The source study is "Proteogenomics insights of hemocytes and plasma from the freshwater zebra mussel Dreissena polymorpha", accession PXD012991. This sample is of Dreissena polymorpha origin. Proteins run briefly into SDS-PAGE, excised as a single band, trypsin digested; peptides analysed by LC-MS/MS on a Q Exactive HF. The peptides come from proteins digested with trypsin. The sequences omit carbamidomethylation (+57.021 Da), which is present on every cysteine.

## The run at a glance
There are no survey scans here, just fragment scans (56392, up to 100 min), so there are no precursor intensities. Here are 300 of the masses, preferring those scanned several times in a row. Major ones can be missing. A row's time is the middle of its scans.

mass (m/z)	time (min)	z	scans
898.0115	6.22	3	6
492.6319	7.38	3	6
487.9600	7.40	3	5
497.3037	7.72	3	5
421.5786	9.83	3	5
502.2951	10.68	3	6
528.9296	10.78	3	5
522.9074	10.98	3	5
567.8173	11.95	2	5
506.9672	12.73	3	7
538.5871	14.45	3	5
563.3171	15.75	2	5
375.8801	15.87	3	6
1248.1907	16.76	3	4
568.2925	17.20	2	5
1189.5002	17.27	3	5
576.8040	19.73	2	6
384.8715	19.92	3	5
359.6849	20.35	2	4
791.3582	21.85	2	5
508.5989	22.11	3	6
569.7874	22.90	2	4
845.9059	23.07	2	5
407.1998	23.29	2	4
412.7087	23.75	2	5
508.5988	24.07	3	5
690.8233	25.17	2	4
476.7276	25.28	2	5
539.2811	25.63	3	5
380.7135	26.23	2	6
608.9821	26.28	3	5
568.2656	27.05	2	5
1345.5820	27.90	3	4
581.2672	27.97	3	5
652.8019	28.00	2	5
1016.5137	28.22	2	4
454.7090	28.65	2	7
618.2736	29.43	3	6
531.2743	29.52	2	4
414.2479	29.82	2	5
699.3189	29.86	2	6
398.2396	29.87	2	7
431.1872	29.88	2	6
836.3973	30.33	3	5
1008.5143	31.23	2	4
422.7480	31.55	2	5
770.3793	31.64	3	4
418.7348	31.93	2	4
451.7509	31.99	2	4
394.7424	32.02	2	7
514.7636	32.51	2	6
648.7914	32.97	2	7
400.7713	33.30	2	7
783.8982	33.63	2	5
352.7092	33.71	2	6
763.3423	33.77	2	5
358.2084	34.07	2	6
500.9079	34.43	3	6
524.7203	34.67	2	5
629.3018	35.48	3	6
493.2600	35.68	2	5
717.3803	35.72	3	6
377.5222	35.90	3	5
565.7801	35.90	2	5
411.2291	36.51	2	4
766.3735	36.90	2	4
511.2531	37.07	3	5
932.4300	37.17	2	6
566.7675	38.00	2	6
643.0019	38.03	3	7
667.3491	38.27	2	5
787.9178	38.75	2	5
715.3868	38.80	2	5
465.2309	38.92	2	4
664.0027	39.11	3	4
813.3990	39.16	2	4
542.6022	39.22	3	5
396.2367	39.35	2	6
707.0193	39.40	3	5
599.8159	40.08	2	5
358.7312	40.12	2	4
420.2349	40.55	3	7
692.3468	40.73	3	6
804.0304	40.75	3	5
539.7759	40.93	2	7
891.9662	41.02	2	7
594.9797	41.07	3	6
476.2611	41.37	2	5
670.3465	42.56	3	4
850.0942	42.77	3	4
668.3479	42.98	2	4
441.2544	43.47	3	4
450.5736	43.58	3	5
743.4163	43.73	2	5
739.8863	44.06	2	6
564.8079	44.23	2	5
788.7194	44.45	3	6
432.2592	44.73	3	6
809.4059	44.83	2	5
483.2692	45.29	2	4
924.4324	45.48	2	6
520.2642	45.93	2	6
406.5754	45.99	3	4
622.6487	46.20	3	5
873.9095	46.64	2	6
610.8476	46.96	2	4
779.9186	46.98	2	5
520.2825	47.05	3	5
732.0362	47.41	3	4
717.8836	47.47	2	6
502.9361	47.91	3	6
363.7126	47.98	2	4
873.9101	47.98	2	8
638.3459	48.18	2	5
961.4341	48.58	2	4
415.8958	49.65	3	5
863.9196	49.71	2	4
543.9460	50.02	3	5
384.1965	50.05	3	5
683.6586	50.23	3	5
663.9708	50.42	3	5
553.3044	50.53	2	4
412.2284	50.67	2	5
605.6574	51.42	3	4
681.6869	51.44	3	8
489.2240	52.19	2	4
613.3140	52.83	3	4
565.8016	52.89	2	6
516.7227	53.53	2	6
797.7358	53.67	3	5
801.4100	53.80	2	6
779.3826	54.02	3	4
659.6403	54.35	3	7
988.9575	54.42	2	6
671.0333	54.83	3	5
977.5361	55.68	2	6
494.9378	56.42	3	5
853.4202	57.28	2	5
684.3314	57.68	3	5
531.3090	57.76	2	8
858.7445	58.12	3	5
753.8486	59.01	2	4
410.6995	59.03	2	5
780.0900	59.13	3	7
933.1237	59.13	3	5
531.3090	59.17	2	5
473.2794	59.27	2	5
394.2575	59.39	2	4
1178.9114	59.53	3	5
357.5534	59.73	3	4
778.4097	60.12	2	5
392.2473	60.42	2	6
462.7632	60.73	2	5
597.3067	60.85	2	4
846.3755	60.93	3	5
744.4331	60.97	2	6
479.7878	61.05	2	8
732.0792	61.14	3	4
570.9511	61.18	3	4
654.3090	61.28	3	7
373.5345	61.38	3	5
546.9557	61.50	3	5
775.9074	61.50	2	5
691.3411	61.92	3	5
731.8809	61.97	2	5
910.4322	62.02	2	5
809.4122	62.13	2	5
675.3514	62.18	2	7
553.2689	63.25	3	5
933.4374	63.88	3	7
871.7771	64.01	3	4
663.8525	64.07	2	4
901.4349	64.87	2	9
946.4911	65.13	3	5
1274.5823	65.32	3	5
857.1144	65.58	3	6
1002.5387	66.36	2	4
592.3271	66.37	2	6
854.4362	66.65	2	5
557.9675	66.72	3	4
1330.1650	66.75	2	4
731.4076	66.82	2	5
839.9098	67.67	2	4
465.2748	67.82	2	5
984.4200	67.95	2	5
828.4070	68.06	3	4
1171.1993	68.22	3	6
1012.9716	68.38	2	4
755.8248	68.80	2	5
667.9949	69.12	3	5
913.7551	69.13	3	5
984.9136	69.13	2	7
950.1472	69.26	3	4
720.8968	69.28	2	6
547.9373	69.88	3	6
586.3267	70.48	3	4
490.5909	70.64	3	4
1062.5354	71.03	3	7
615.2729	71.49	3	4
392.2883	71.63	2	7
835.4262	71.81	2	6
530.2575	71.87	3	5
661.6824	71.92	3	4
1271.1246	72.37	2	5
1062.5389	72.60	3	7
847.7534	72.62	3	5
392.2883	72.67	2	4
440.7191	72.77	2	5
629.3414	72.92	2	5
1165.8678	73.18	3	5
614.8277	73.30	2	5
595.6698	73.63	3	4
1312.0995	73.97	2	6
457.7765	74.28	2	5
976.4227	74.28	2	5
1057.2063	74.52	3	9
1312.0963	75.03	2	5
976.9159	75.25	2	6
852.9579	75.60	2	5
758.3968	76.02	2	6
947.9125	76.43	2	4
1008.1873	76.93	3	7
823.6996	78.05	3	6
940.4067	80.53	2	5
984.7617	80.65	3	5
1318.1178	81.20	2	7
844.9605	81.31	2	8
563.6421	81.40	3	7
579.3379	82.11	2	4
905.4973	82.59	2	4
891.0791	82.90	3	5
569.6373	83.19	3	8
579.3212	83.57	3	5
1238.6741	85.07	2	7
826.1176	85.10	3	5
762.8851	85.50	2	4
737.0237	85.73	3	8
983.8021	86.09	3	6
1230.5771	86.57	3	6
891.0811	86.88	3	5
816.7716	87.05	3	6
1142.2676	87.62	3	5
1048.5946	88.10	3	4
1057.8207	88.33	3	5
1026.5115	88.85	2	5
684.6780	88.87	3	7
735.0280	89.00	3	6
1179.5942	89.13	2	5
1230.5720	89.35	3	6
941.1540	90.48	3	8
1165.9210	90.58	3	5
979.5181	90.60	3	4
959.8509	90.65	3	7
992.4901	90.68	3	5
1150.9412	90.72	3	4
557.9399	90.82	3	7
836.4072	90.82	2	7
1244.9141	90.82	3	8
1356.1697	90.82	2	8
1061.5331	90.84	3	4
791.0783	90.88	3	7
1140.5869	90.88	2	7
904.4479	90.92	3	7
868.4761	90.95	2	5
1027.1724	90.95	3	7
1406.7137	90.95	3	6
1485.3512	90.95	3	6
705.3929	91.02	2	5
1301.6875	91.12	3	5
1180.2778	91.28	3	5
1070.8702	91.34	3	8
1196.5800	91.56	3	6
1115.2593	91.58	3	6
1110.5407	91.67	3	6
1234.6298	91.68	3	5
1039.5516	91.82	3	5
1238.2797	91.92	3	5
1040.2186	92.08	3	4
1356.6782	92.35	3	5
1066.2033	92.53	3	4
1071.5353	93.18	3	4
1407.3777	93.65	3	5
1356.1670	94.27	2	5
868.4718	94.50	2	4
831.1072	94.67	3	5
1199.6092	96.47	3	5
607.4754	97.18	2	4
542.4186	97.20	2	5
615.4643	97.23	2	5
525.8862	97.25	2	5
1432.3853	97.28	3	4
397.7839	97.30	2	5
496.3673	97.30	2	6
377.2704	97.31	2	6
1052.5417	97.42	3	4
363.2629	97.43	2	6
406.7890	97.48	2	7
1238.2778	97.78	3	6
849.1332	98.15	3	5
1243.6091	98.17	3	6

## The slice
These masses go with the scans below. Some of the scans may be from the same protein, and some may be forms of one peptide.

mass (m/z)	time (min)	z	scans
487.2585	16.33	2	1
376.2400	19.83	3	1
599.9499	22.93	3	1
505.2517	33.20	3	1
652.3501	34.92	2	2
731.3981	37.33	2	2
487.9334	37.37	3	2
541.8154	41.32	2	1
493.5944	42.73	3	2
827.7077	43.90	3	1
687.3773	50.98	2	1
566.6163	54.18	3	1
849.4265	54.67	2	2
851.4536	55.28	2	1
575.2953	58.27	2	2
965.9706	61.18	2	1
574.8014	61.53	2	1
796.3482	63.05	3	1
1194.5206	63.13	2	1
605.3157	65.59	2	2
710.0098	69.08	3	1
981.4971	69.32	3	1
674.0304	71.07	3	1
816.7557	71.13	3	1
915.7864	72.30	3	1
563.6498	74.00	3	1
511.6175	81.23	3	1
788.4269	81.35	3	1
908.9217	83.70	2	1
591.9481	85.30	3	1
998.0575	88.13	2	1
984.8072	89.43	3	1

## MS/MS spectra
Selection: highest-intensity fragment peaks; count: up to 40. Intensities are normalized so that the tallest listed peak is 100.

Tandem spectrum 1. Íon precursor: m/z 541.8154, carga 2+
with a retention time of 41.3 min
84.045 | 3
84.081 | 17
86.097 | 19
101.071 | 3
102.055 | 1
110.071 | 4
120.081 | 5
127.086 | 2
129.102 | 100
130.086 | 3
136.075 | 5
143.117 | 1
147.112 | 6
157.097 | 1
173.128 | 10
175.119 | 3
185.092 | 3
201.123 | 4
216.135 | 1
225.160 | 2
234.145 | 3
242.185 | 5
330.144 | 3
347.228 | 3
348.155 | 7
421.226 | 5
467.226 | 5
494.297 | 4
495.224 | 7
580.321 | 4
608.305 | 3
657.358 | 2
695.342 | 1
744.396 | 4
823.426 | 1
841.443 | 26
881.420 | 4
Peak annotations:
ion	m/z
y1 +K	147.11
y2 +S	234.15
y3 +L	347.23
y4 +F	494.30
y5 +Y	657.36
y6 +S	744.40
y7 +P	841.44
y7²⁺	421.23
b2 +LK	242.19
y1-H2O	129.10
y1-NH3	130.09
y2-H2O	216.14
y7-H2O	823.43
b2-NH3	225.16
PSY-H2O internal	330.14
PSY internal	348.16
PSYF internal	495.22
PSYFL internal	608.31
PSYFLS internal	695.34
Imm-K-NH3	84.08
Imm-L/I	86.10
Imm-F	120.08
Imm-Y	136.08
Best hit: LKPSYFLSK
Confidence: 99%
Could also be: none in contention
From: Glycerol-3-phosphate dehydrogenase (DPMN_189351, A0A9D4DUQ8)

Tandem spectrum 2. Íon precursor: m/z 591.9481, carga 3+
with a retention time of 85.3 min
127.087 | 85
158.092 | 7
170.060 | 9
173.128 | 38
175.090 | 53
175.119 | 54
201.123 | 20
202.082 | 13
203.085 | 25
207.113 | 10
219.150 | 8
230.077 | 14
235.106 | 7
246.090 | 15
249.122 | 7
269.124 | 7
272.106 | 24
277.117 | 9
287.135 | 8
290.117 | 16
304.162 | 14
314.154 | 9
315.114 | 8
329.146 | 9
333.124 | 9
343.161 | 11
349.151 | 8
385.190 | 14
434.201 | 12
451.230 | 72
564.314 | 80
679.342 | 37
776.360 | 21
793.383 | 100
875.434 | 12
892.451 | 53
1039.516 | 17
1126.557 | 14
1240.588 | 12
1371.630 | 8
Peak annotations:
ion	m/z
y1 +R	175.12
y2 +E	304.16
y3 +F	451.23
y4 +I	564.31
y5 +D	679.34
y6 +N	793.38
y7 +V	892.45
y8 +F	1039.52
y9 +S	1126.56
y10 +N	1240.59
y11 +M	1371.63
b2 +AM	203.09
b3 +S	290.12
y1-NH3	158.09
y2-NH3	287.14
y3-NH3	434.20
y6-NH3	776.36
y7-NH3	875.43
b3-H2O	272.11
b4-H2O	385.19
a2	175.09
SI-CO internal	173.13
SI internal	201.12
NS internal	202.08
SF-CO internal	207.11
ND internal	230.08
SF internal	235.11
MN internal	246.09
FE-CO internal	249.12
FE internal	277.12
MNS-H2O internal	315.11
VND internal	329.15
MNS internal	333.12
NDI internal	343.16
NSF internal	349.15
Best hit: AMSIMNSFVNDIFER
Confidence: 99%
Could also be: none in contention
From: Histone H2B (DPMN_194676, A0A9D3XW91)

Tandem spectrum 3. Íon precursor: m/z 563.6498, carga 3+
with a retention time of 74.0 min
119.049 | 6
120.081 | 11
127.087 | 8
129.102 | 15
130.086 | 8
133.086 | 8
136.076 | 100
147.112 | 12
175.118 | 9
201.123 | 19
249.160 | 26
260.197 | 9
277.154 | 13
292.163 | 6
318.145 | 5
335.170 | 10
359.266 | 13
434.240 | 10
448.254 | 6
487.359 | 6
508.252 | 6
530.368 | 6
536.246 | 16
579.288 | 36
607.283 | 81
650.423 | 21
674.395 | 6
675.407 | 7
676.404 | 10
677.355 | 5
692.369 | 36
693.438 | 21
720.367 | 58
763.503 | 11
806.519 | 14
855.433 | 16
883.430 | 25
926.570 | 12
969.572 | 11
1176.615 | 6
Peak annotations:
ion	m/z
y1 +K	147.11
y2 +L	260.20
y3 +V	359.27
y4 +K[+43.0058]	530.37
y6 +IY	806.52
y7 +Y	969.57
b4	536.25
b5 +A	607.28
b6 +I	720.37
b7 +Y	883.43
y1-H2O	129.10
y1-NH3	130.09
y5-NH3	676.40
a4	508.25
a5	579.29
a6	692.37
a7	855.43
IY-CO internal	249.16
IY internal	277.15
YK[+43.0058] internal	335.17
YK[+43.0058]V internal	434.24
IYK[+43.0058] internal	448.25
Imm-Y	136.08
Best hit: RESYAIYIYK[+43.0058]VLK
Confidence: 85%
Could also be: anything else 15%
From: Histone H2B (DPMN_194676, A0A9D3XW91)

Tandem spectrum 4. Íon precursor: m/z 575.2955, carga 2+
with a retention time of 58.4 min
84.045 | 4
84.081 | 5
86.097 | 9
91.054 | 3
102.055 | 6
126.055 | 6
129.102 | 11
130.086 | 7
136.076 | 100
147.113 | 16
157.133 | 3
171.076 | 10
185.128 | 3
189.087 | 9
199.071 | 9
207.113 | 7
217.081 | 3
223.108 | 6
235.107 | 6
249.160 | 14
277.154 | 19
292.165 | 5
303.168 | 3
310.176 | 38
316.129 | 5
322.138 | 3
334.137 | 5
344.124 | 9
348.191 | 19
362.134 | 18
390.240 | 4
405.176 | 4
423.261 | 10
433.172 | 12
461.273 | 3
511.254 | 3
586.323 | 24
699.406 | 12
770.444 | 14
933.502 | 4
Peak annotations:
ion	m/z
y1 +K	147.11
y2 +Y	310.18
y3 +I	423.26
y4 +Y	586.32
y5 +I	699.41
y6 +A	770.44
y7 +Y	933.50
b2 +ES	217.08
y1-H2O	129.10
y1-NH3	130.09
y2-H2O	292.17
b2-H2O	199.07
b3-H2O	362.13
b4-H2O	433.17
a1	102.06
a2	189.09
AI-CO internal	157.13
AI internal	185.13
YA-CO internal	207.11
YA internal	235.11
IY-CO internal	249.16
IY internal	277.15
SYA internal	322.14
YAI internal	348.19
IYI internal	390.24
AIYI internal	461.27
YAIY internal	511.25
Imm-E-H2O	84.05
Imm-K-NH3	84.08
Imm-L/I	86.10
Imm-Y	136.08
Best hit: ESYAIYIYK
Confidence: 99%
Could also be: none in contention
From: Histone H2B (DPMN_194676, A0A9D3XW91)

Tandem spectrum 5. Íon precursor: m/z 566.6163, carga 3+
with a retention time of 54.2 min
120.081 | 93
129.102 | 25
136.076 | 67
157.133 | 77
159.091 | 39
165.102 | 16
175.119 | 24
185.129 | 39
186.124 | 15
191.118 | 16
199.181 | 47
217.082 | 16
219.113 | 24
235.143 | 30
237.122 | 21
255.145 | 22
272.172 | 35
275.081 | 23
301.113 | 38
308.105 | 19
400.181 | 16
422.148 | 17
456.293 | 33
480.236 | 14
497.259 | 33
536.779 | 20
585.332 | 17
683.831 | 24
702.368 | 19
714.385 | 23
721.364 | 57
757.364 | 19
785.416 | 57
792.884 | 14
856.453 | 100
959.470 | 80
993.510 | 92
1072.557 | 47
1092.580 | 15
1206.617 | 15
Peak annotations:
ion	m/z
y1 +R	175.12
y2 +P	272.17
y4 +AL	456.29
y5 +E	585.33
y6 +E	714.39
y7 +A	785.42
y8 +A	856.45
y9 +H	993.51
y9²⁺	497.26
y10 +V	1092.58
y11 +N	1206.62
y12²⁺ +C	683.83
y13²⁺ +F	757.36
y14²⁺ +A	792.88
b2 +LA	185.13
y2-NH3	255.15
a2	157.13
AF-CO internal	191.12
AF internal	219.11
CN internal	275.08
FC internal	308.11
FCN internal	422.15
Imm-F	120.08
Best hit: LAFCNVHAAEEALPR
Confidence: 90%
Could also be: none in contention
From: Glycerol-3-phosphate dehydrogenase (DPMN_189351, A0A9D4DUQ8)

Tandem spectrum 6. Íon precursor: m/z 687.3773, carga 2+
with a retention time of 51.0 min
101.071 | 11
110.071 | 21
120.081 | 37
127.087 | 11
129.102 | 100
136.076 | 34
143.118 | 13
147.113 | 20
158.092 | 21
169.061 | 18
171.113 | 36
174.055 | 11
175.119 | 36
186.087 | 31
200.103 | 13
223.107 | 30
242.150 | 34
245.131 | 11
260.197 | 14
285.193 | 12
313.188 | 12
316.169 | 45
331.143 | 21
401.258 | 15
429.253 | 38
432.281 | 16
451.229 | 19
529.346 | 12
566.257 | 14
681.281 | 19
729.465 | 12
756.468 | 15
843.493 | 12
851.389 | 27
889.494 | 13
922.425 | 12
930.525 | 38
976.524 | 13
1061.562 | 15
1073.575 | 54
Peak annotations:
ion	m/z
y1 +K	147.11
y4 +ALT	432.28
y8	756.47
y9 +S	843.49
y10 +S	930.53
y11 +M	1061.56
b2 +IG	171.11
b3 +A	242.15
b4 +A	313.19
y1-H2O	129.10
a2	143.12
a4	285.19
GAA internal	200.10
GAAM internal	331.14
Best hit: IGAAMSSGPAVALTK
Confidence: 99%
Could also be: none in contention
From: Tetraspanin (DPMN_190152, A0A9D4DVE7)

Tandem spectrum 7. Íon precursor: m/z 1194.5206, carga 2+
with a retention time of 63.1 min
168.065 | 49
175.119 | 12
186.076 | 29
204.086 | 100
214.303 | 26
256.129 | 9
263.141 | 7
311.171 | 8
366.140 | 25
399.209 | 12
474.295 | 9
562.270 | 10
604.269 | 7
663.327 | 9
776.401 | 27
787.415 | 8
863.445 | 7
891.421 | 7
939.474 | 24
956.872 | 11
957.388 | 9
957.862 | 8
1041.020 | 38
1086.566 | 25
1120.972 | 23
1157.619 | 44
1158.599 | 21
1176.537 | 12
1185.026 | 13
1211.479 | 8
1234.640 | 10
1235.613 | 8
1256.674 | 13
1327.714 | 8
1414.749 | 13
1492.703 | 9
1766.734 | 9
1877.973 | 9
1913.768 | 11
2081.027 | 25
Peak annotations:
ion	m/z
y1 +R	175.12
y3 +HS	399.21
y4 +Y	562.27
y5 +T	663.33
y6 +L	776.40
y7 +D	891.42
y12	1492.70
y14 +NC	1766.73
b3 +TPG	256.13
precursor-H2O²⁺	1185.03
Best hit: TPGMSFNCEETELDLTYHSR selected as M+1
Confidence: 90%
Could also be: none in contention
From: Glucose-6-phosphate 1-dehydrogenase (DPMN_018013, A0A9D4NGH1)

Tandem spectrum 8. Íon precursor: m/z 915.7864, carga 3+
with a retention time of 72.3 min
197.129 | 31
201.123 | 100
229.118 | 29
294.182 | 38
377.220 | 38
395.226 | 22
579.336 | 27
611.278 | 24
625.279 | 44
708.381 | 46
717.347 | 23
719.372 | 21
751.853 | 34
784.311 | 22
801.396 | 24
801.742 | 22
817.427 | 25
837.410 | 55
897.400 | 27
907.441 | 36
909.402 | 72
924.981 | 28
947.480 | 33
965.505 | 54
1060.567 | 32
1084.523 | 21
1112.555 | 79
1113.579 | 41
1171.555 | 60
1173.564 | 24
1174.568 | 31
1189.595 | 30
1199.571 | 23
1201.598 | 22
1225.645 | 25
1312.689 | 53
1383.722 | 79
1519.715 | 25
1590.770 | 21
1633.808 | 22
Peak annotations:
ion	m/z
y4	579.34
y5 +E	708.38
y6 +E	837.41
y7 +K	965.51
y8 +F	1112.56
y9 +L	1225.65
y10 +S	1312.69
y11 +A	1383.72
y13²⁺ +HL	817.43
y15²⁺ +SQ	924.98
y20²⁺	1201.60
b2 +DL	229.12
b7	784.31
b8 +L	897.40
b11²⁺ +SQH	625.28
b13²⁺ +LA	717.35
b15 +SL	1633.81
y7-H2O	947.48
b14-H2O²⁺	751.85
a2	201.12
Best hit: DLDSSEHLSQHLASLFKEEQLYR
Confidence: 99%
Could also be: none in contention
From: Glucose-6-phosphate 1-dehydrogenase (DPMN_018013, A0A9D4NGH1)

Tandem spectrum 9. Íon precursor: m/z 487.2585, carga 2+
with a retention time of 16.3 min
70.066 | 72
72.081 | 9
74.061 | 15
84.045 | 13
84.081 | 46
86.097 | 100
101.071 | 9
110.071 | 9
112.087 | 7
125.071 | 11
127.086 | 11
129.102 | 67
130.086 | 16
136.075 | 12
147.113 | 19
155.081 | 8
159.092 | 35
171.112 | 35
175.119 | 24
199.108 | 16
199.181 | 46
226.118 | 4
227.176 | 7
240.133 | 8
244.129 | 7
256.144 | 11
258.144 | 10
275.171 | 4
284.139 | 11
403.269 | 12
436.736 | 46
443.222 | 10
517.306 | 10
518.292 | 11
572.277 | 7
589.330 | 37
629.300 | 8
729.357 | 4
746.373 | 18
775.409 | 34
Peak annotations:
ion	m/z
y1 +K	147.11
y2 +Q	275.17
y3 +K	403.27
y4 +D	518.29
y5 +A	589.33
y6 +W	775.41
y7²⁺ +P	436.74
b2 +TP	199.11
y1-H2O	129.10
y1-NH3	130.09
y2-NH3	258.14
a1	74.06
a2	171.11
DK internal	244.13
PW-CO internal	256.14
PW internal	284.14
ADKQ internal	443.22
Imm-P	70.07
Imm-Q-NH3	84.05
Imm-K-NH3	84.08
Imm-Q	101.07
Imm-W	159.09
Best hit: TPWADKQK
Confidence: 99%
Could also be: none in contention
From: Tetraspanin (DPMN_190152, A0A9D4DVE7)

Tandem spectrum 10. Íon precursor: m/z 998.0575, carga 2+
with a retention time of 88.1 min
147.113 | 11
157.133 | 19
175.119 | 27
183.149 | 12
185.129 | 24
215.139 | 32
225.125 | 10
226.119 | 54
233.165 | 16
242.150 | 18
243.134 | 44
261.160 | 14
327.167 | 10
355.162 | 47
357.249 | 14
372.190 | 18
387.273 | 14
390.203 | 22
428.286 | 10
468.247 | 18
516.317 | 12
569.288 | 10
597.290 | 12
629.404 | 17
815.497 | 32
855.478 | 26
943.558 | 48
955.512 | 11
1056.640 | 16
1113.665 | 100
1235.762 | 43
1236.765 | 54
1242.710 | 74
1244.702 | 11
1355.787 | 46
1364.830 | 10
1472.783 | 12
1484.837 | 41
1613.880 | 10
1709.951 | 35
Peak annotations:
ion	m/z
y1 +R	175.12
y3 +LV	387.27
y4 +E	516.32
y5 +L	629.40
y7 +SV	815.50
y8 +Q	943.56
y9 +L	1056.64
y10 +G	1113.67
y11 +E	1242.71
y12 +L	1355.79
y13 +E	1484.84
y15 +PQ	1709.95
y15²⁺	855.48
b2 +AI	185.13
a2	157.13
IT internal	215.14
PQ internal	226.12
LQ internal	242.15
TPQ internal	327.17
PQE internal	355.16
PQEL internal	468.25
PQELE internal	597.29
Best hit: AITPQELEGLQSVLELVR
Confidence: 99%
Could also be: none in contention
From: Nuclear pore complex protein Nup205 (DPMN_046259, A0A9D4D6I7)
Looks chimeric with: EIFLQQPILLELEAPLK, charge 2, m/z 997.58; its peaks: y1 147.11, b2 243.13, y3 357.25, b3 390.20, y4 428.29, y11 1235.76

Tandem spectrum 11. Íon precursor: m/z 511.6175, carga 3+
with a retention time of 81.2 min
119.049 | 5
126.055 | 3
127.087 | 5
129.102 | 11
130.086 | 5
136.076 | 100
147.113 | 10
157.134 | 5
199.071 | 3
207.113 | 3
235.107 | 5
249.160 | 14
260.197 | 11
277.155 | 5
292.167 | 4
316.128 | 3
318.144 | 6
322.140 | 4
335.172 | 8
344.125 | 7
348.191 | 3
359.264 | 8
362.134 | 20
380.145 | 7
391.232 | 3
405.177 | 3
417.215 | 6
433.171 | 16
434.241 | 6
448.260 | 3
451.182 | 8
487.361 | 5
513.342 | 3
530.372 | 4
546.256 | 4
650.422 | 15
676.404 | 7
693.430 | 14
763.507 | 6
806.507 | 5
Against scan 3, this peptide measures about 156.10 Da lighter. The peaks in common include scan 3's y1, y2, y3, y4 and y6. Moved by the same mass: that scan's b4 to 380.15 (b3 here), b5 to 451.18 (b4 here).
Peak annotations:
ion	m/z
y1 +K	147.11
y2 +L	260.20
y3 +V	359.26
y4 +K[+43.0058]	530.37
y5 +Y	693.43
y6 +I	806.51
b3 +ESY	380.15
b4 +A	451.18
y1-H2O	129.10
y1-NH3	130.09
y4-NH3	513.34
y5-NH3	676.40
b2-H2O	199.07
b3-H2O	362.13
b4-H2O	433.17
b5-H2O	546.26
YA-CO internal	207.11
YA internal	235.11
IY-CO internal	249.16
IY internal	277.16
SYA internal	322.14
YK[+43.0058] internal	335.17
YAI internal	348.19
YK[+43.0058]V internal	434.24
Imm-Y	136.08
Best hit: ESYAIYIYK[+43.0058]VLK
Confidence: 90%
Could also be: none in contention
From: Histone H2B (DPMN_194676, A0A9D3XW91)

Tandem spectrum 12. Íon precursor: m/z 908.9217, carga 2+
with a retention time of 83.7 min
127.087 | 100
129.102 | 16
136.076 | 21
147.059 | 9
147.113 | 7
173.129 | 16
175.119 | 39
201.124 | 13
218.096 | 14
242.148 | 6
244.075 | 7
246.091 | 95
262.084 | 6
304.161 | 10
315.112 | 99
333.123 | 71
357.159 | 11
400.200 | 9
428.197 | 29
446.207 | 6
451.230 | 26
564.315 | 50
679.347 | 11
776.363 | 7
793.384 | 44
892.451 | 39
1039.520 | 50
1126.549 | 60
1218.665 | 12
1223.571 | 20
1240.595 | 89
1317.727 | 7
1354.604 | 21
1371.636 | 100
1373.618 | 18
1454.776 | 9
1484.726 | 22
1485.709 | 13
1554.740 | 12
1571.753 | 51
Against scan 2, the neutral mass is about 43.01 Da heavier. Recurring here: scan 2's y4, y5, y6, y7, y8, y9, y10 and y11. Moved by the same mass: that scan's b2 to 246.09, b3 to 333.12.
Peak annotations:
ion	m/z
y1 +R	175.12
y2 +E	304.16
y3 +F	451.23
y4 +I	564.32
y5 +D	679.35
y6 +N	793.38
y7 +V	892.45
y8 +F	1039.52
y9 +S	1126.55
y10 +N	1240.60
y11 +M	1371.64
y12 +I	1484.73
y13 +S	1571.75
b2 +[+43.0058]-AM	246.09
b3 +S	333.12
b4 +I	446.21
y6-NH3	776.36
y10-NH3	1223.57
y11-NH3	1354.60
b3-H2O	315.11
b4-H2O	428.20
a2	218.10
SI-CO internal	173.13
SI internal	201.12
Best hit: [+43.0058]-AMSIMNSFVNDIFER
Confidence: 75%
Could also be: anything else 25%
From: Histone H2B (DPMN_194676, A0A9D3XW91), if the peptide is right

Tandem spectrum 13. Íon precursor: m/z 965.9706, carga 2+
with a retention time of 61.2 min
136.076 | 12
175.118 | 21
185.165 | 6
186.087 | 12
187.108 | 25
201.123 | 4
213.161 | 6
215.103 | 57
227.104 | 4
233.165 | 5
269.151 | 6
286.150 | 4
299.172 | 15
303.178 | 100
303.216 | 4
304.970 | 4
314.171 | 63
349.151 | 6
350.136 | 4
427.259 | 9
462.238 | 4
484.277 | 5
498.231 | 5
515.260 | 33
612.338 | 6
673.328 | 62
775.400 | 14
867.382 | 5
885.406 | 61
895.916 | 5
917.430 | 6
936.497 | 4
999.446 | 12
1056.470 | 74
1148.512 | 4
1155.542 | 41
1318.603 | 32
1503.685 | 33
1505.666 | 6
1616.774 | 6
Peak annotations:
ion	m/z
y1 +R	175.12
y2 +Q	303.18
y4 +PD	515.26
y6 +GT	673.33
y8 +PD	885.41
y9 +N	999.45
y10 +G	1056.47
y11 +V	1155.54
y12 +Y	1318.60
y14 +GQ	1503.69
y15 +L	1616.77
b2 +DV	215.10
b3 +V	314.17
b4 +L	427.26
b5 +G	484.28
b6 +Q	612.34
b7 +Y	775.40
y2-NH3	286.15
y4-NH3	498.23
a2	187.11
VL-CO internal	185.17
GQ internal	186.09
VL internal	213.16
LGQ internal	299.17
GQY internal	349.15
LGQY internal	462.24
Imm-Y	136.08
Best hit: DVVLGQYVGNPDGTPDQR selected as M+1
Confidence: 99%
Could also be: none in contention
From: Glucose-6-phosphate 1-dehydrogenase (DPMN_018013, A0A9D4NGH1)

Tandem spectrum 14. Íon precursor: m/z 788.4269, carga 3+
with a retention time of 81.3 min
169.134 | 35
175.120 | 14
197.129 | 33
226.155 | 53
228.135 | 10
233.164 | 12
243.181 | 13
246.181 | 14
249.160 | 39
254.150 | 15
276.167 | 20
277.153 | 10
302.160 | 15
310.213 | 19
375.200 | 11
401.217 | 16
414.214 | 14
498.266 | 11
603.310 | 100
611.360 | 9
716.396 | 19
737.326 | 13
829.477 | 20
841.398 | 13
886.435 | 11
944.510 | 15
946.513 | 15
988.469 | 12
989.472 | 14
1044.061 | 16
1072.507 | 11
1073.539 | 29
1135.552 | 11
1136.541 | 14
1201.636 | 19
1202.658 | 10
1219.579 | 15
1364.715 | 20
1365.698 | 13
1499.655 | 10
Peak annotations:
ion	m/z
y1 +R	175.12
y2 +T	276.17
y5 +PTE	603.31
y5²⁺	302.16
y6 +L	716.40
y7 +L	829.48
y8 +D	944.51
y9 +E	1073.54
y10 +K	1201.64
y11 +Y	1364.72
y17²⁺	1044.06
b2 +IY	277.15
a2	249.16
PV-CO internal	169.13
PV internal	197.13
NL internal	228.14
PVL internal	310.21
LWN internal	414.21
Best hit: IYPVLWNLYKEDLLPTETR
Confidence: 99%
Could also be: none in contention
From: Glucose-6-phosphate 1-dehydrogenase (DPMN_018013, A0A9D4NGH1)

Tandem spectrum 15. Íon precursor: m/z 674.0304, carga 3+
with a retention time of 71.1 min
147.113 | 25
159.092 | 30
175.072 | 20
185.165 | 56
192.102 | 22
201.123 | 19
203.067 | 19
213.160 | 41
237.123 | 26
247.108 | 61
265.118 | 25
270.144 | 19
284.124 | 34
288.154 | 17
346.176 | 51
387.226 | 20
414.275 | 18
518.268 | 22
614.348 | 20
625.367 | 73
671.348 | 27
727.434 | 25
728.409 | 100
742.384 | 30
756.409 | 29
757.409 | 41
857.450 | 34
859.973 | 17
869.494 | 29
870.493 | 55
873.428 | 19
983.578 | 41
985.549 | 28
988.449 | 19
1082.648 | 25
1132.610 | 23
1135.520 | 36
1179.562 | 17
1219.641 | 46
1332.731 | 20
Peak annotations:
ion	m/z
y5	518.27
y7 +PI	728.41
y8 +E	857.45
y9 +K	985.55
y10 +F	1132.61
y11 +S	1219.64
y12 +I	1332.73
y16²⁺	859.97
b2 +DS	203.07
b3-H2O	284.12
a2	175.07
SSI-H2O internal	270.14
SSI internal	288.15
VSSI internal	387.23
Best hit: DSVSSIVISFKEPIGTQGR
Confidence: 99%
Could also be: none in contention
From: Glucose-6-phosphate 1-dehydrogenase (DPMN_018013, A0A9D4NGH1)
Looks chimeric with: YTVILMPNGPLK, charge 2, m/z 673.38; its peaks: y1 147.11, b2 265.12, y4 414.28, y6 625.37, y7 756.41, y8 869.49

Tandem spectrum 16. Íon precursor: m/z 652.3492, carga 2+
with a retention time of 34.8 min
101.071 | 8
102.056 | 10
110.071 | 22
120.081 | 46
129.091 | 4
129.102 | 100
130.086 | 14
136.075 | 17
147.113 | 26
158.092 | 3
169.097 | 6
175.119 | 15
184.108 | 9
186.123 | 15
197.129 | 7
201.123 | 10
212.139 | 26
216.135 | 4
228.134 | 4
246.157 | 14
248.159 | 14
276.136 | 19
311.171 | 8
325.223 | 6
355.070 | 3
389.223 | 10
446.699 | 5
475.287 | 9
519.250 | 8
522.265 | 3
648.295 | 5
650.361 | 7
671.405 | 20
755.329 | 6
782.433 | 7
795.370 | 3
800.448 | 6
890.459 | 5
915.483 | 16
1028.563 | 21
Peak annotations:
ion	m/z
y1 +K	147.11
y2 +T	248.16
y4 +NL	475.29
y6 +PV	671.41
y7 +E	800.45
y8 +D	915.48
y9 +L	1028.56
b2 +M[+15.9949]K	276.14
b3 +L	389.22
y1-H2O	129.10
y1-NH3	130.09
y7-H2O	782.43
b2-CH4SO	212.14
b3-CH4SO	325.22
PVN internal	311.17
Imm-E	102.06
Best hit: M[+15.9949]KLDEPVNLTK
Confidence: 99%
Could also be: none in contention
From: Glycerol-3-phosphate dehydrogenase (DPMN_189351, A0A9D4DUQ8)

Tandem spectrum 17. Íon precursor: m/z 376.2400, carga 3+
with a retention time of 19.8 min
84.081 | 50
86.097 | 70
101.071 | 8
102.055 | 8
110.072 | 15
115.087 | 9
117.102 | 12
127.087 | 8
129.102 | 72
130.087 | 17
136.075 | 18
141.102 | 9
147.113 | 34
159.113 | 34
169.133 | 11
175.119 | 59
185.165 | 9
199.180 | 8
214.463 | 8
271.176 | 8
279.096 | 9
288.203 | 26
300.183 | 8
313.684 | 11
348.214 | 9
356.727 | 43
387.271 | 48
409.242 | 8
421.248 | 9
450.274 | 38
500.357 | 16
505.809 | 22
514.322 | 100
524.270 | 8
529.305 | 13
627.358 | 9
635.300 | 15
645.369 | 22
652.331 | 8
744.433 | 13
Peak annotations:
ion	m/z
y1 +R	175.12
y2 +I	288.20
y3 +V	387.27
y4 +L	500.36
y7²⁺ +RNE	450.27
y8²⁺ +K	514.32
b5	627.36
y2-NH3	271.18
y8-NH3²⁺	505.81
Imm-K-NH3	84.08
Imm-L/I	86.10
Imm-E	102.06
Best hit: VKRNELVIR
Confidence: 99%
Could also be: none in contention
From: Glucose-6-phosphate 1-dehydrogenase (DPMN_018013, A0A9D4NGH1)

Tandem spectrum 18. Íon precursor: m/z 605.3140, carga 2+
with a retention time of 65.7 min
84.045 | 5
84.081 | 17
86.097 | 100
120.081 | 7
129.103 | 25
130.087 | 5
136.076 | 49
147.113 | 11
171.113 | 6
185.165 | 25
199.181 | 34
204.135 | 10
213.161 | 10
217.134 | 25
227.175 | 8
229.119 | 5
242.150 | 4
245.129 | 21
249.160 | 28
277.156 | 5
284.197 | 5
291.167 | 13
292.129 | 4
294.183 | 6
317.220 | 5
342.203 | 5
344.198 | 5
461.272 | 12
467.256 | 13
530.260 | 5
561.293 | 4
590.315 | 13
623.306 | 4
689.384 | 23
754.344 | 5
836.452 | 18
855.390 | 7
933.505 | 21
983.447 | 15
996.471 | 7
Peak annotations:
ion	m/z
y1 +K	147.11
y2 +F	294.18
y5 +AEE	623.31
y6 +M	754.34
y8 +EI	996.47
b2 +IV	213.16
b3 +E	342.20
y1-H2O	129.10
y1-NH3	130.09
y2-NH3	277.16
a2	185.17
Imm-E-H2O	84.05
Imm-K-NH3	84.08
Imm-L/I	86.10
Imm-F	120.08
Best hit: IVEIMAEEFK selected as M+1
Confidence: 90%
Could also be: none in contention
From: Glycerol-3-phosphate dehydrogenase (DPMN_189351, A0A9D4DUQ8)

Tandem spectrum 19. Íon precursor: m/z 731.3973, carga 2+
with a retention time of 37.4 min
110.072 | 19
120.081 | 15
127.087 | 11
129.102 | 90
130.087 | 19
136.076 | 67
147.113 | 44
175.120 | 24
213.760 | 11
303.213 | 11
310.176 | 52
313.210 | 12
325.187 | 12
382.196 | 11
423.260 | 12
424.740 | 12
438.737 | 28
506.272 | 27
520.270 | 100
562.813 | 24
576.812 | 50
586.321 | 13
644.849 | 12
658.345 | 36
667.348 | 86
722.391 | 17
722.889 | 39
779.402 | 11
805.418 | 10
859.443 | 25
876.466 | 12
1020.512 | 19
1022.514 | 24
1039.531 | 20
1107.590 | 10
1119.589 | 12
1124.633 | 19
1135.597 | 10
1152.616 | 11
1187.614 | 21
Compared with scan 4, the neutral mass is about 312.20 Da heavier. Shared peaks include scan 4's y1, y2, y3 and y4.
Peak annotations:
ion	m/z
y1 +K	147.11
y2 +Y	310.18
y3 +I	423.26
y4 +Y	586.32
b2 +RR	313.21
b6²⁺	382.20
b7 +I	876.47
b7²⁺	438.74
b8 +Y	1039.53
b8²⁺	520.27
b9 +I	1152.62
b9²⁺	576.81
b10²⁺ +Y	658.35
y1-H2O	129.10
y1-NH3	130.09
b7-NH3	859.44
b8-NH3	1022.51
b9-NH3	1135.60
precursor-H2O²⁺	722.39
precursor-NH3²⁺	722.89
Imm-Y	136.08
Best hit: RRESYAIYIYK
Confidence: 99%
Could also be: none in contention
From: Histone H2B (DPMN_194676, A0A9D3XW91)

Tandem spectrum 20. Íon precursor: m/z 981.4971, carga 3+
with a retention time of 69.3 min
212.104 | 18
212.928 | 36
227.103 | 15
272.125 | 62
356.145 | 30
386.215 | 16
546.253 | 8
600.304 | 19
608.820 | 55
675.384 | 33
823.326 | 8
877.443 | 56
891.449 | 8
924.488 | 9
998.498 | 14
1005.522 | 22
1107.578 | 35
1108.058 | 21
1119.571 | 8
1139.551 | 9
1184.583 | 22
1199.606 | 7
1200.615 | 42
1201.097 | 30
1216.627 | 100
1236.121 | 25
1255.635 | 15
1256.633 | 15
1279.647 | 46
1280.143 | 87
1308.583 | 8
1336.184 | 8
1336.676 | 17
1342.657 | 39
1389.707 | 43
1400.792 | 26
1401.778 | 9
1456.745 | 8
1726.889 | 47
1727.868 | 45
Peak annotations:
ion	m/z
y6	675.38
y8 +SD	877.44
y9 +K	1005.52
y10 +N	1119.57
y11 +P	1216.63
y11²⁺	608.82
y16	1727.87
y20²⁺	1107.58
y21²⁺ +W	1200.62
y22²⁺ +A	1236.12
y23²⁺ +S	1279.65
y24²⁺ +L	1336.18
b3 +GDV	272.13
b16	1726.89
y11-NH3	1199.61
y11-NH3²⁺	600.30
PN internal	212.10
y23²⁺ isotope	1280.14
y24²⁺ isotope	1336.68
Best hit: GDVLSAWCGIRPLVSDPNKSDTQSIAR
Confidence: 90%
Could also be: none in contention
From: Glycerol-3-phosphate dehydrogenase (DPMN_189351, A0A9D4DUQ8)

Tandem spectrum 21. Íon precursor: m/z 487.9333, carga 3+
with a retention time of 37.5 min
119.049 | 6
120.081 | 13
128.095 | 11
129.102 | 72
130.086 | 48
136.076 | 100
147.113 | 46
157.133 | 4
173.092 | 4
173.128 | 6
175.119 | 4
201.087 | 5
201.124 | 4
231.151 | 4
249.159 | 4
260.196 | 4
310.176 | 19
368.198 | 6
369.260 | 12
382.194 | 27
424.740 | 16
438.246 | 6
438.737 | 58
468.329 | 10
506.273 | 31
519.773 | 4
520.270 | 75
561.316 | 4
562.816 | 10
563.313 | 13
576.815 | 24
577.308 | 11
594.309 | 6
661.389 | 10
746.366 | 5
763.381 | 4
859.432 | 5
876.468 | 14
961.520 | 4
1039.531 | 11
The same neutral mass as scan 19, in a different charge state and at about the same time. The peaks in common include that scan's b6²⁺, b7, b7²⁺, b8, b8²⁺, b9²⁺, y1 and y2.
Peak annotations:
ion	m/z
y1 +K	147.11
y2 +Y	310.18
b6	763.38
b6²⁺	382.19
b7 +I	876.47
b7²⁺	438.74
b8 +Y	1039.53
b8²⁺	520.27
b9²⁺ +I	576.82
y1-H2O	129.10
y1-NH3	130.09
Imm-Y	136.08
Best hit: RRESYAIYIYK
Confidence: 99%
Could also be: none in contention
From: Histone H2B (DPMN_194676, A0A9D3XW91)

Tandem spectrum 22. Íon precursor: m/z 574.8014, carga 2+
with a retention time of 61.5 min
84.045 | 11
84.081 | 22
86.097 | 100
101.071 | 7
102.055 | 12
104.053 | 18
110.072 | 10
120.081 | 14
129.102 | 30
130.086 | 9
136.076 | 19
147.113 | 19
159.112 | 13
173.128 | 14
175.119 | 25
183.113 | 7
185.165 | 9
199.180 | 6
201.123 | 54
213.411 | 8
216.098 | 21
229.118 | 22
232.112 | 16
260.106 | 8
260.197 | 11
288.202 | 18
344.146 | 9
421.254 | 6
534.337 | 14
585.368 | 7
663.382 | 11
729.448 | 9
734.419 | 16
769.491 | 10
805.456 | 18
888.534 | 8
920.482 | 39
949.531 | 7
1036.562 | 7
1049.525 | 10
Peak annotations:
ion	m/z
y1 +R	175.12
y3 +FV	421.25
y4 +L	534.34
y5 +E	663.38
y6 +A	734.42
y7 +A	805.46
y8 +D	920.48
y9 +E	1049.53
b2 +VE	229.12
b3 +D	344.15
a2	201.12
Imm-E-H2O	84.05
Imm-L/I	86.10
Imm-E	102.06
Imm-F	120.08
Best hit: VEDAAELFVR
Confidence: 99%
Could also be: none in contention
From: Alpha-soluble NSF attachment protein (DPMN_101682, A0A9D4R8J9)

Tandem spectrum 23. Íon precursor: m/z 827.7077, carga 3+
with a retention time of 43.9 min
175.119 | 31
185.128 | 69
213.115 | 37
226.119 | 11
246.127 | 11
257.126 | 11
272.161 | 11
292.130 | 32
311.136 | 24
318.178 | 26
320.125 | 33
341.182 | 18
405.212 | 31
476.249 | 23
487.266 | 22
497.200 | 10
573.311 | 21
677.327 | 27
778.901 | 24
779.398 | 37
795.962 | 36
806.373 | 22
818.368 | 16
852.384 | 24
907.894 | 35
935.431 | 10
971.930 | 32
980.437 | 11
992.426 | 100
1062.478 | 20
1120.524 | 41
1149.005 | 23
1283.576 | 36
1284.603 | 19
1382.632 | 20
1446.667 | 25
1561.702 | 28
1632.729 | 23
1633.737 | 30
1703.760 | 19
Peak annotations:
ion	m/z
y3 +GNK	318.18
y4 +S	405.21
y5 +A	476.25
y7 +SN	677.33
y8 +E	806.37
y10 +GE	992.43
y11 +K	1120.52
y12 +Y	1283.58
y13 +Y	1446.67
y14 +D	1561.70
y15 +A	1632.73
y16 +A	1703.76
y16²⁺	852.38
y18²⁺ +QQ	980.44
y21²⁺ +SSY	1149.01
b2 +AI	185.13
b3 +S	272.16
y17-NH3²⁺	907.89
y18-NH3²⁺	971.93
b4-H2O	341.18
QQ internal	257.13
YQ internal	292.13
y15 isotope	1633.74
Best hit: AISSYQQAADYYKGEESNASGNK
Confidence: 99%
Could also be: none in contention
From: Alpha-soluble NSF attachment protein (DPMN_101682, A0A9D4R8J9)

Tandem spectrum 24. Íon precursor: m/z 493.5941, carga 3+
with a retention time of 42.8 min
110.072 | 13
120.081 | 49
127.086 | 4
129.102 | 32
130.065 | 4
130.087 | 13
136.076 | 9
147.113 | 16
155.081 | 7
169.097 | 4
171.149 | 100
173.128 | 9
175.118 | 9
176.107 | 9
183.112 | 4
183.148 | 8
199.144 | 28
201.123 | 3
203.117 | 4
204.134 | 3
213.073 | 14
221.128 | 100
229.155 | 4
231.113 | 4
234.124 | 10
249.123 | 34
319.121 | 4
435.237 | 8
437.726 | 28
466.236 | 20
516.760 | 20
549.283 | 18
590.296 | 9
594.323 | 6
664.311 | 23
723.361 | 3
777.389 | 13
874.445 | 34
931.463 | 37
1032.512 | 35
Peak annotations:
ion	m/z
y1 +K	147.11
y3 +CK	435.24
y4 +N	549.28
y5 +D	664.31
y6 +L	777.39
y7 +P	874.45
y7²⁺	437.73
y8 +G	931.46
y8²⁺	466.24
y9 +T	1032.51
y9²⁺	516.76
y10²⁺ +F	590.30
b2 +VV	199.14
y1-H2O	129.10
y1-NH3	130.09
a2	171.15
GP-CO internal	127.09
GP internal	155.08
VT-CO internal	173.13
VT-H2O internal	183.11
VT internal	201.12
TF-CO internal	221.13
TF-H2O internal	231.11
TF internal	249.12
Imm-F	120.08
Best hit: VVTFTGPLDNCKK
Confidence: 99%
Could also be: none in contention
From: Uncharacterized protein (DPMN_062233, A0A9D4C997)

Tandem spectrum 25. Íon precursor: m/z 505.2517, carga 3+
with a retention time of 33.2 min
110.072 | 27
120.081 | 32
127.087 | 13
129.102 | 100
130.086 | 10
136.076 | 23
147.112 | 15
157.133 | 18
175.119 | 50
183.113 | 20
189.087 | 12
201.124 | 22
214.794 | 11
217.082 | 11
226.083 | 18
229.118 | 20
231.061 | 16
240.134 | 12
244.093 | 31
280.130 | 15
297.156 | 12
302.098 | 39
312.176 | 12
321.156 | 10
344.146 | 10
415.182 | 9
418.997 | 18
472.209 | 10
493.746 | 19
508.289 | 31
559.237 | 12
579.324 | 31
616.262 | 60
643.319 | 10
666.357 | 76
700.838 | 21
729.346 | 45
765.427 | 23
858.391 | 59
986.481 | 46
Peak annotations:
ion	m/z
y1 +R	175.12
y2 +H	312.18
y3 +C	472.21
y4 +S	559.24
y5 +G	616.26
y6 +I	729.35
y7 +E	858.39
y8 +K	986.48
y8²⁺	493.75
y11²⁺ +DAI	643.32
y12²⁺ +D	700.84
b2 +LD	229.12
b3 +D	344.15
b4 +A	415.18
a2	201.12
DD internal	231.06
DDA internal	302.10
Imm-H	110.07
Best hit: LDDAIKEIGSCHR
Confidence: 99%
Could also be: none in contention
From: Glucose-6-phosphate 1-dehydrogenase (DPMN_018013, A0A9D4NGH1)

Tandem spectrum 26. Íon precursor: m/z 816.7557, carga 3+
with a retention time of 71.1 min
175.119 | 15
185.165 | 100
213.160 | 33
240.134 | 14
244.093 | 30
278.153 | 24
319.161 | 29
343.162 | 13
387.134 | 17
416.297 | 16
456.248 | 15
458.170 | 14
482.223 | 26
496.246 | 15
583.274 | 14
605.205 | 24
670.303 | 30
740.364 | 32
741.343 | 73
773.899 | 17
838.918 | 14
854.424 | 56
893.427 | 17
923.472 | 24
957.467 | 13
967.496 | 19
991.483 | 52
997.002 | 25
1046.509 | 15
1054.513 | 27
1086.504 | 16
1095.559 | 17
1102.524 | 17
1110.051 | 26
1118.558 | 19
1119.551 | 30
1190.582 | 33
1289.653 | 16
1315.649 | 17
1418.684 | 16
Peak annotations:
ion	m/z
y3 +GDK	319.16
y4 +Y	482.22
y5 +T	583.27
y6 +S	670.30
y7 +A	741.34
y8 +L	854.42
y9 +H	991.48
y9²⁺	496.25
y10 +Q	1119.55
y11 +A	1190.58
y12 +V	1289.65
y13 +E	1418.68
y14²⁺ +K	773.90
y17²⁺ +GLE	923.47
y18²⁺ +F	997.00
y19²⁺ +D	1054.51
y20²⁺ +Q	1118.56
b2 +LV	213.16
b4 +QD	456.25
y10-NH3	1102.52
y20-NH3²⁺	1110.05
a2	185.17
QD internal	244.09
VQD internal	343.16
Best hit: LVQDFGLEKEVAQHLASTYGDK
Confidence: 99%
Could also be: none in contention
From: Glycerol-3-phosphate dehydrogenase (DPMN_189351, A0A9D4DUQ8)

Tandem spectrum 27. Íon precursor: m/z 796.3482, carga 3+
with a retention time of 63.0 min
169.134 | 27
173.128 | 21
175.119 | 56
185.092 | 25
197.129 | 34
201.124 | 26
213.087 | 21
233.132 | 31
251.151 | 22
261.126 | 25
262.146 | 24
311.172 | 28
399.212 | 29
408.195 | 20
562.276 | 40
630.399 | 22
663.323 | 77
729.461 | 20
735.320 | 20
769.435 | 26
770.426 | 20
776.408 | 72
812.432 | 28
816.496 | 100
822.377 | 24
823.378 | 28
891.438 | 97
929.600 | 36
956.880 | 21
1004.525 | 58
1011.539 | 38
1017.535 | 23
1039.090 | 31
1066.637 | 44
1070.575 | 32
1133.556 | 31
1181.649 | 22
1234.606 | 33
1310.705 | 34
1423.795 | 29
Peak annotations:
ion	m/z
y1 +R	175.12
y2 +S	262.15
y3 +H	399.21
y4 +Y	562.28
y5 +T	663.32
y6 +L	776.41
y7 +D	891.44
y8 +L	1004.53
y9 +E	1133.56
y10 +T	1234.61
b7	735.32
Best hit: TPGMSFNCEETELDLTYHSR
Confidence: 99%
Could also be: none in contention
From: Glucose-6-phosphate 1-dehydrogenase (DPMN_018013, A0A9D4NGH1)

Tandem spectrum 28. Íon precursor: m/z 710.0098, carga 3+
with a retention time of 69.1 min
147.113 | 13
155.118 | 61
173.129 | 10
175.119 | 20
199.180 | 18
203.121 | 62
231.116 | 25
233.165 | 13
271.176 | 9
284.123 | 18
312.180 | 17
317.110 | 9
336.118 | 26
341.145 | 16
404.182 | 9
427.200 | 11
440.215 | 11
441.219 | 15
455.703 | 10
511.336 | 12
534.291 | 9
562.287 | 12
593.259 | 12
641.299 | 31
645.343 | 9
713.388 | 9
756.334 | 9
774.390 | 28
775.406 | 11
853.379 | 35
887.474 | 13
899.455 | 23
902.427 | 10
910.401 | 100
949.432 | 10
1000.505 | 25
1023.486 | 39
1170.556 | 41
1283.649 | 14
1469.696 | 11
Peak annotations:
ion	m/z
y1 +R	175.12
y2 +H	312.18
y3 +E	441.22
y5 +AE	641.30
y6 +D	756.33
y7 +P	853.38
y8 +G	910.40
y8²⁺	455.70
y9 +L	1023.49
y10 +F	1170.56
y11 +I	1283.65
y13 +GE	1469.70
b2 +VM	231.12
a2	203.12
PDA internal	284.12
GPDA internal	341.15
Best hit: VMAGGLEGEIFLGPDAEEHR selected as M+1
Confidence: 90%
Could also be: none in contention
From: Uncharacterized protein (DPMN_165466, A0A9D4EWX0)

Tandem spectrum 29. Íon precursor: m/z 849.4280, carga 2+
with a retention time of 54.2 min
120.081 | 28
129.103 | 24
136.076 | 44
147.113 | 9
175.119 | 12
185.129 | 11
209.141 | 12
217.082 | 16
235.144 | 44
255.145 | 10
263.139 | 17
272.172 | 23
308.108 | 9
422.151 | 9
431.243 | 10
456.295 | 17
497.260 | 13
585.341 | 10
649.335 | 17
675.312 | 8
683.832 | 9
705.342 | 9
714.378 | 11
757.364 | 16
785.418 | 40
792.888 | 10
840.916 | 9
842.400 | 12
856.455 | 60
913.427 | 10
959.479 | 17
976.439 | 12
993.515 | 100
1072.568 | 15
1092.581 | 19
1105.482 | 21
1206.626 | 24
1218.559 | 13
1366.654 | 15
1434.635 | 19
The same neutral mass as scan 5, in a different charge state and at about the same time. The peaks in common include that scan's y8, y9, y9²⁺, y10, y11, y12²⁺, y13²⁺ and y14²⁺.
Peak annotations:
ion	m/z
y1 +R	175.12
y2 +P	272.17
y4 +AL	456.30
y5 +E	585.34
y6 +E	714.38
y7 +A	785.42
y8 +A	856.46
y9 +H	993.52
y9²⁺	497.26
y10 +V	1092.58
y11 +N	1206.63
y12 +C	1366.65
y12²⁺	683.83
y13²⁺ +F	757.36
y14²⁺ +A	792.89
b2 +LA	185.13
b6	705.34
b7 +H	842.40
y2-NH3	255.15
y12-NH3²⁺	675.31
precursor-NH3²⁺	840.92
FC internal	308.11
FCN internal	422.15
Imm-F	120.08
Best hit: LAFCNVHAAEEALPR
Confidence: 99%
Could also be: none in contention
From: Glycerol-3-phosphate dehydrogenase (DPMN_189351, A0A9D4DUQ8)

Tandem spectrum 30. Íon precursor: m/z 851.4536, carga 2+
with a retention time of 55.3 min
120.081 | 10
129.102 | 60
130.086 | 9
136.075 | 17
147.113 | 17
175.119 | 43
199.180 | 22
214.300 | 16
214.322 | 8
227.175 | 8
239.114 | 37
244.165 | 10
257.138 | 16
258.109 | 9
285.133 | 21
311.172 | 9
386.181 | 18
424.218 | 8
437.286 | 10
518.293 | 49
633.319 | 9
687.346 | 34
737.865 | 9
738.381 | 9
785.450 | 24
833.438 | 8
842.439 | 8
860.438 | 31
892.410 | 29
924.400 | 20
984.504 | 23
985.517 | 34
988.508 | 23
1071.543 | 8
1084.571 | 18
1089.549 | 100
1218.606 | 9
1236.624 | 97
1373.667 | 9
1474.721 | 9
Peak annotations: none made
Best hit: no reliable match

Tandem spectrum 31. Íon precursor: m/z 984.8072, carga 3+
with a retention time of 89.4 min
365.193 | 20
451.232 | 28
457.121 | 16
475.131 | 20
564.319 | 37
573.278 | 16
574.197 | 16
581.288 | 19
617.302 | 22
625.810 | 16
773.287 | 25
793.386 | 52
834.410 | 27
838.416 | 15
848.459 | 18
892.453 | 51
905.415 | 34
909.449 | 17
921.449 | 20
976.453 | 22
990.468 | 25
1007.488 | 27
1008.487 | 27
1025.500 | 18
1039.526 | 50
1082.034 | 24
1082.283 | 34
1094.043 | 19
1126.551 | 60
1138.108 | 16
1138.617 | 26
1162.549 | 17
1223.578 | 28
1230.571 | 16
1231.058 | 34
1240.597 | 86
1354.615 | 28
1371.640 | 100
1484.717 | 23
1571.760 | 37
Peak annotations: none made
Best hit: no reliable match

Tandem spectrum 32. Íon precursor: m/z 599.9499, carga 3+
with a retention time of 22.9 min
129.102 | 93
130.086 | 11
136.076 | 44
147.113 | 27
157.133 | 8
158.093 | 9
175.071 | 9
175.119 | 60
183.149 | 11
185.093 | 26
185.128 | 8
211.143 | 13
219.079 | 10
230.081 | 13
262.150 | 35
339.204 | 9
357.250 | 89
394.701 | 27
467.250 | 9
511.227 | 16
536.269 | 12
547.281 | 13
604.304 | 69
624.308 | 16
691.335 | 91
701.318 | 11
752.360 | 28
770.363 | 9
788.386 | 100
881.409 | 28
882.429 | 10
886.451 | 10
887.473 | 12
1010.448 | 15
Peak annotations:
ion	m/z
y1 +R	175.12
y2 +S	262.15
y5 +GVE	547.28
y6 +G	604.30
y7 +S	691.34
y8 +P	788.39
y8²⁺	394.70
b2 +SS	175.07
b5 +QAH	511.23
b6 +L	624.31
b7 +Q	752.36
b8 +E	881.41
b9 +E	1010.45
y1-NH3	158.09
PS internal	185.09
Best hit: SSQAHLQEEPSGGVESR
Confidence: 99%
Could also be: none in contention
From: Nuclear pore complex protein Nup205 (DPMN_046259, A0A9D4D6I7)

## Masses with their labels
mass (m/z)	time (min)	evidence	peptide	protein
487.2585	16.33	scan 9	TPWADKQK	Tetraspanin (A0A9D4DVE7)
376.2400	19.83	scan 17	VKRNELVIR	Glucose-6-phosphate 1-dehydrogenase (A0A9D4NGH1)
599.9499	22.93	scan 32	SSQAHLQEEPSGGVESR	Nuclear pore complex protein Nup205 (A0A9D4D6I7)
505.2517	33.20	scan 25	LDDAIKEIGSCHR	Glucose-6-phosphate 1-dehydrogenase (A0A9D4NGH1)
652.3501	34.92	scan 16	M[+15.9949]KLDEPVNLTK	Glycerol-3-phosphate dehydrogenase (A0A9D4DUQ8)
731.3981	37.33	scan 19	RRESYAIYIYK	Histone H2B (A0A9D3XW91)
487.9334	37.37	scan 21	RRESYAIYIYK	Histone H2B (A0A9D3XW91)
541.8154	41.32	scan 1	LKPSYFLSK	Glycerol-3-phosphate dehydrogenase (A0A9D4DUQ8)
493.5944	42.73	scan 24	VVTFTGPLDNCKK	Uncharacterized protein (A0A9D4C997)
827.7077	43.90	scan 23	AISSYQQAADYYKGEESNASGNK	Alpha-soluble NSF attachment protein (A0A9D4R8J9)
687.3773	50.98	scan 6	IGAAMSSGPAVALTK	Tetraspanin (A0A9D4DVE7)
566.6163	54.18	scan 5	LAFCNVHAAEEALPR	Glycerol-3-phosphate dehydrogenase (A0A9D4DUQ8)
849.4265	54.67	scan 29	LAFCNVHAAEEALPR	Glycerol-3-phosphate dehydrogenase (A0A9D4DUQ8)
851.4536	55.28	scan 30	unlabelled	-
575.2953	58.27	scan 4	ESYAIYIYK	Histone H2B (A0A9D3XW91)
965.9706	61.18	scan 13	DVVLGQYVGNPDGTPDQR selected as M+1	Glucose-6-phosphate 1-dehydrogenase (A0A9D4NGH1)
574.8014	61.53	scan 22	VEDAAELFVR	Alpha-soluble NSF attachment protein (A0A9D4R8J9)
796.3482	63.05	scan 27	TPGMSFNCEETELDLTYHSR	Glucose-6-phosphate 1-dehydrogenase (A0A9D4NGH1)
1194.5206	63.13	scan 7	TPGMSFNCEETELDLTYHSR selected as M+1	Glucose-6-phosphate 1-dehydrogenase (A0A9D4NGH1)
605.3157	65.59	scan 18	IVEIMAEEFK selected as M+1	Glycerol-3-phosphate dehydrogenase (A0A9D4DUQ8)
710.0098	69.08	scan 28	VMAGGLEGEIFLGPDAEEHR selected as M+1	Uncharacterized protein (A0A9D4EWX0)
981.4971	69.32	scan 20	GDVLSAWCGIRPLVSDPNKSDTQSIAR	Glycerol-3-phosphate dehydrogenase (A0A9D4DUQ8)
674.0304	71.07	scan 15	DSVSSIVISFKEPIGTQGR	Glucose-6-phosphate 1-dehydrogenase (A0A9D4NGH1)
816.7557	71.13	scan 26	LVQDFGLEKEVAQHLASTYGDK	Glycerol-3-phosphate dehydrogenase (A0A9D4DUQ8)
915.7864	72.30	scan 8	DLDSSEHLSQHLASLFKEEQLYR	Glucose-6-phosphate 1-dehydrogenase (A0A9D4NGH1)
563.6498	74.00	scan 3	RESYAIYIYK[+43.0058]VLK	Histone H2B (A0A9D3XW91)
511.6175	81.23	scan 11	ESYAIYIYK[+43.0058]VLK	Histone H2B (A0A9D3XW91)
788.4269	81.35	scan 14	IYPVLWNLYKEDLLPTETR	Glucose-6-phosphate 1-dehydrogenase (A0A9D4NGH1)
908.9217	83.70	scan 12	[+43.0058]-AMSIMNSFVNDIFER (uncertain)	Histone H2B (A0A9D3XW91), if the peptide is right
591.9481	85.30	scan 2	AMSIMNSFVNDIFER	Histone H2B (A0A9D3XW91)
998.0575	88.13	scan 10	AITPQELEGLQSVLELVR	Nuclear pore complex protein Nup205 (A0A9D4D6I7)
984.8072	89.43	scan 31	unlabelled	-

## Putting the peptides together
- Scans 1, 5, 16, 18, 20, 26 and 29: 6 peptides of Glycerol-3-phosphate dehydrogenase (DPMN_189351, A0A9D4DUQ8). These scans cover residues 190-198, 392-418, 484-505, 559-583 and 611-621 of its 667 residues.
- Scans 2, 3, 4, 11, 19 and 21: 5 peptides of Histone H2B (DPMN_194676, A0A9D3XW91). These scans cover residues 32-45 and 57-71 of its 171 residues. Scan 12 may belong here too.
- Scans 6 and 9: 2 peptides of Tetraspanin (DPMN_190152, A0A9D4DVE7). These scans cover residues 6-20 and 166-173 of its 263 residues.
- Scans 7, 8, 13, 14, 15, 17, 25 and 27: 7 peptides of Glucose-6-phosphate 1-dehydrogenase (DPMN_018013, A0A9D4NGH1). These scans cover residues 59-77, 132-144, 185-207, 237-255, 311-328, 395-403 and 418-437 of its 525 residues.
- Scans 10 and 32: 2 peptides of Nuclear pore complex protein Nup205 (DPMN_046259, A0A9D4D6I7). These scans cover residues 188-205 and 1054-1070 of its 1644 residues.
- Scans 22 and 23: 2 peptides of Alpha-soluble NSF attachment protein (DPMN_101682, A0A9D4R8J9). These scans cover residues 36-45 and 139-161 of its 291 residues.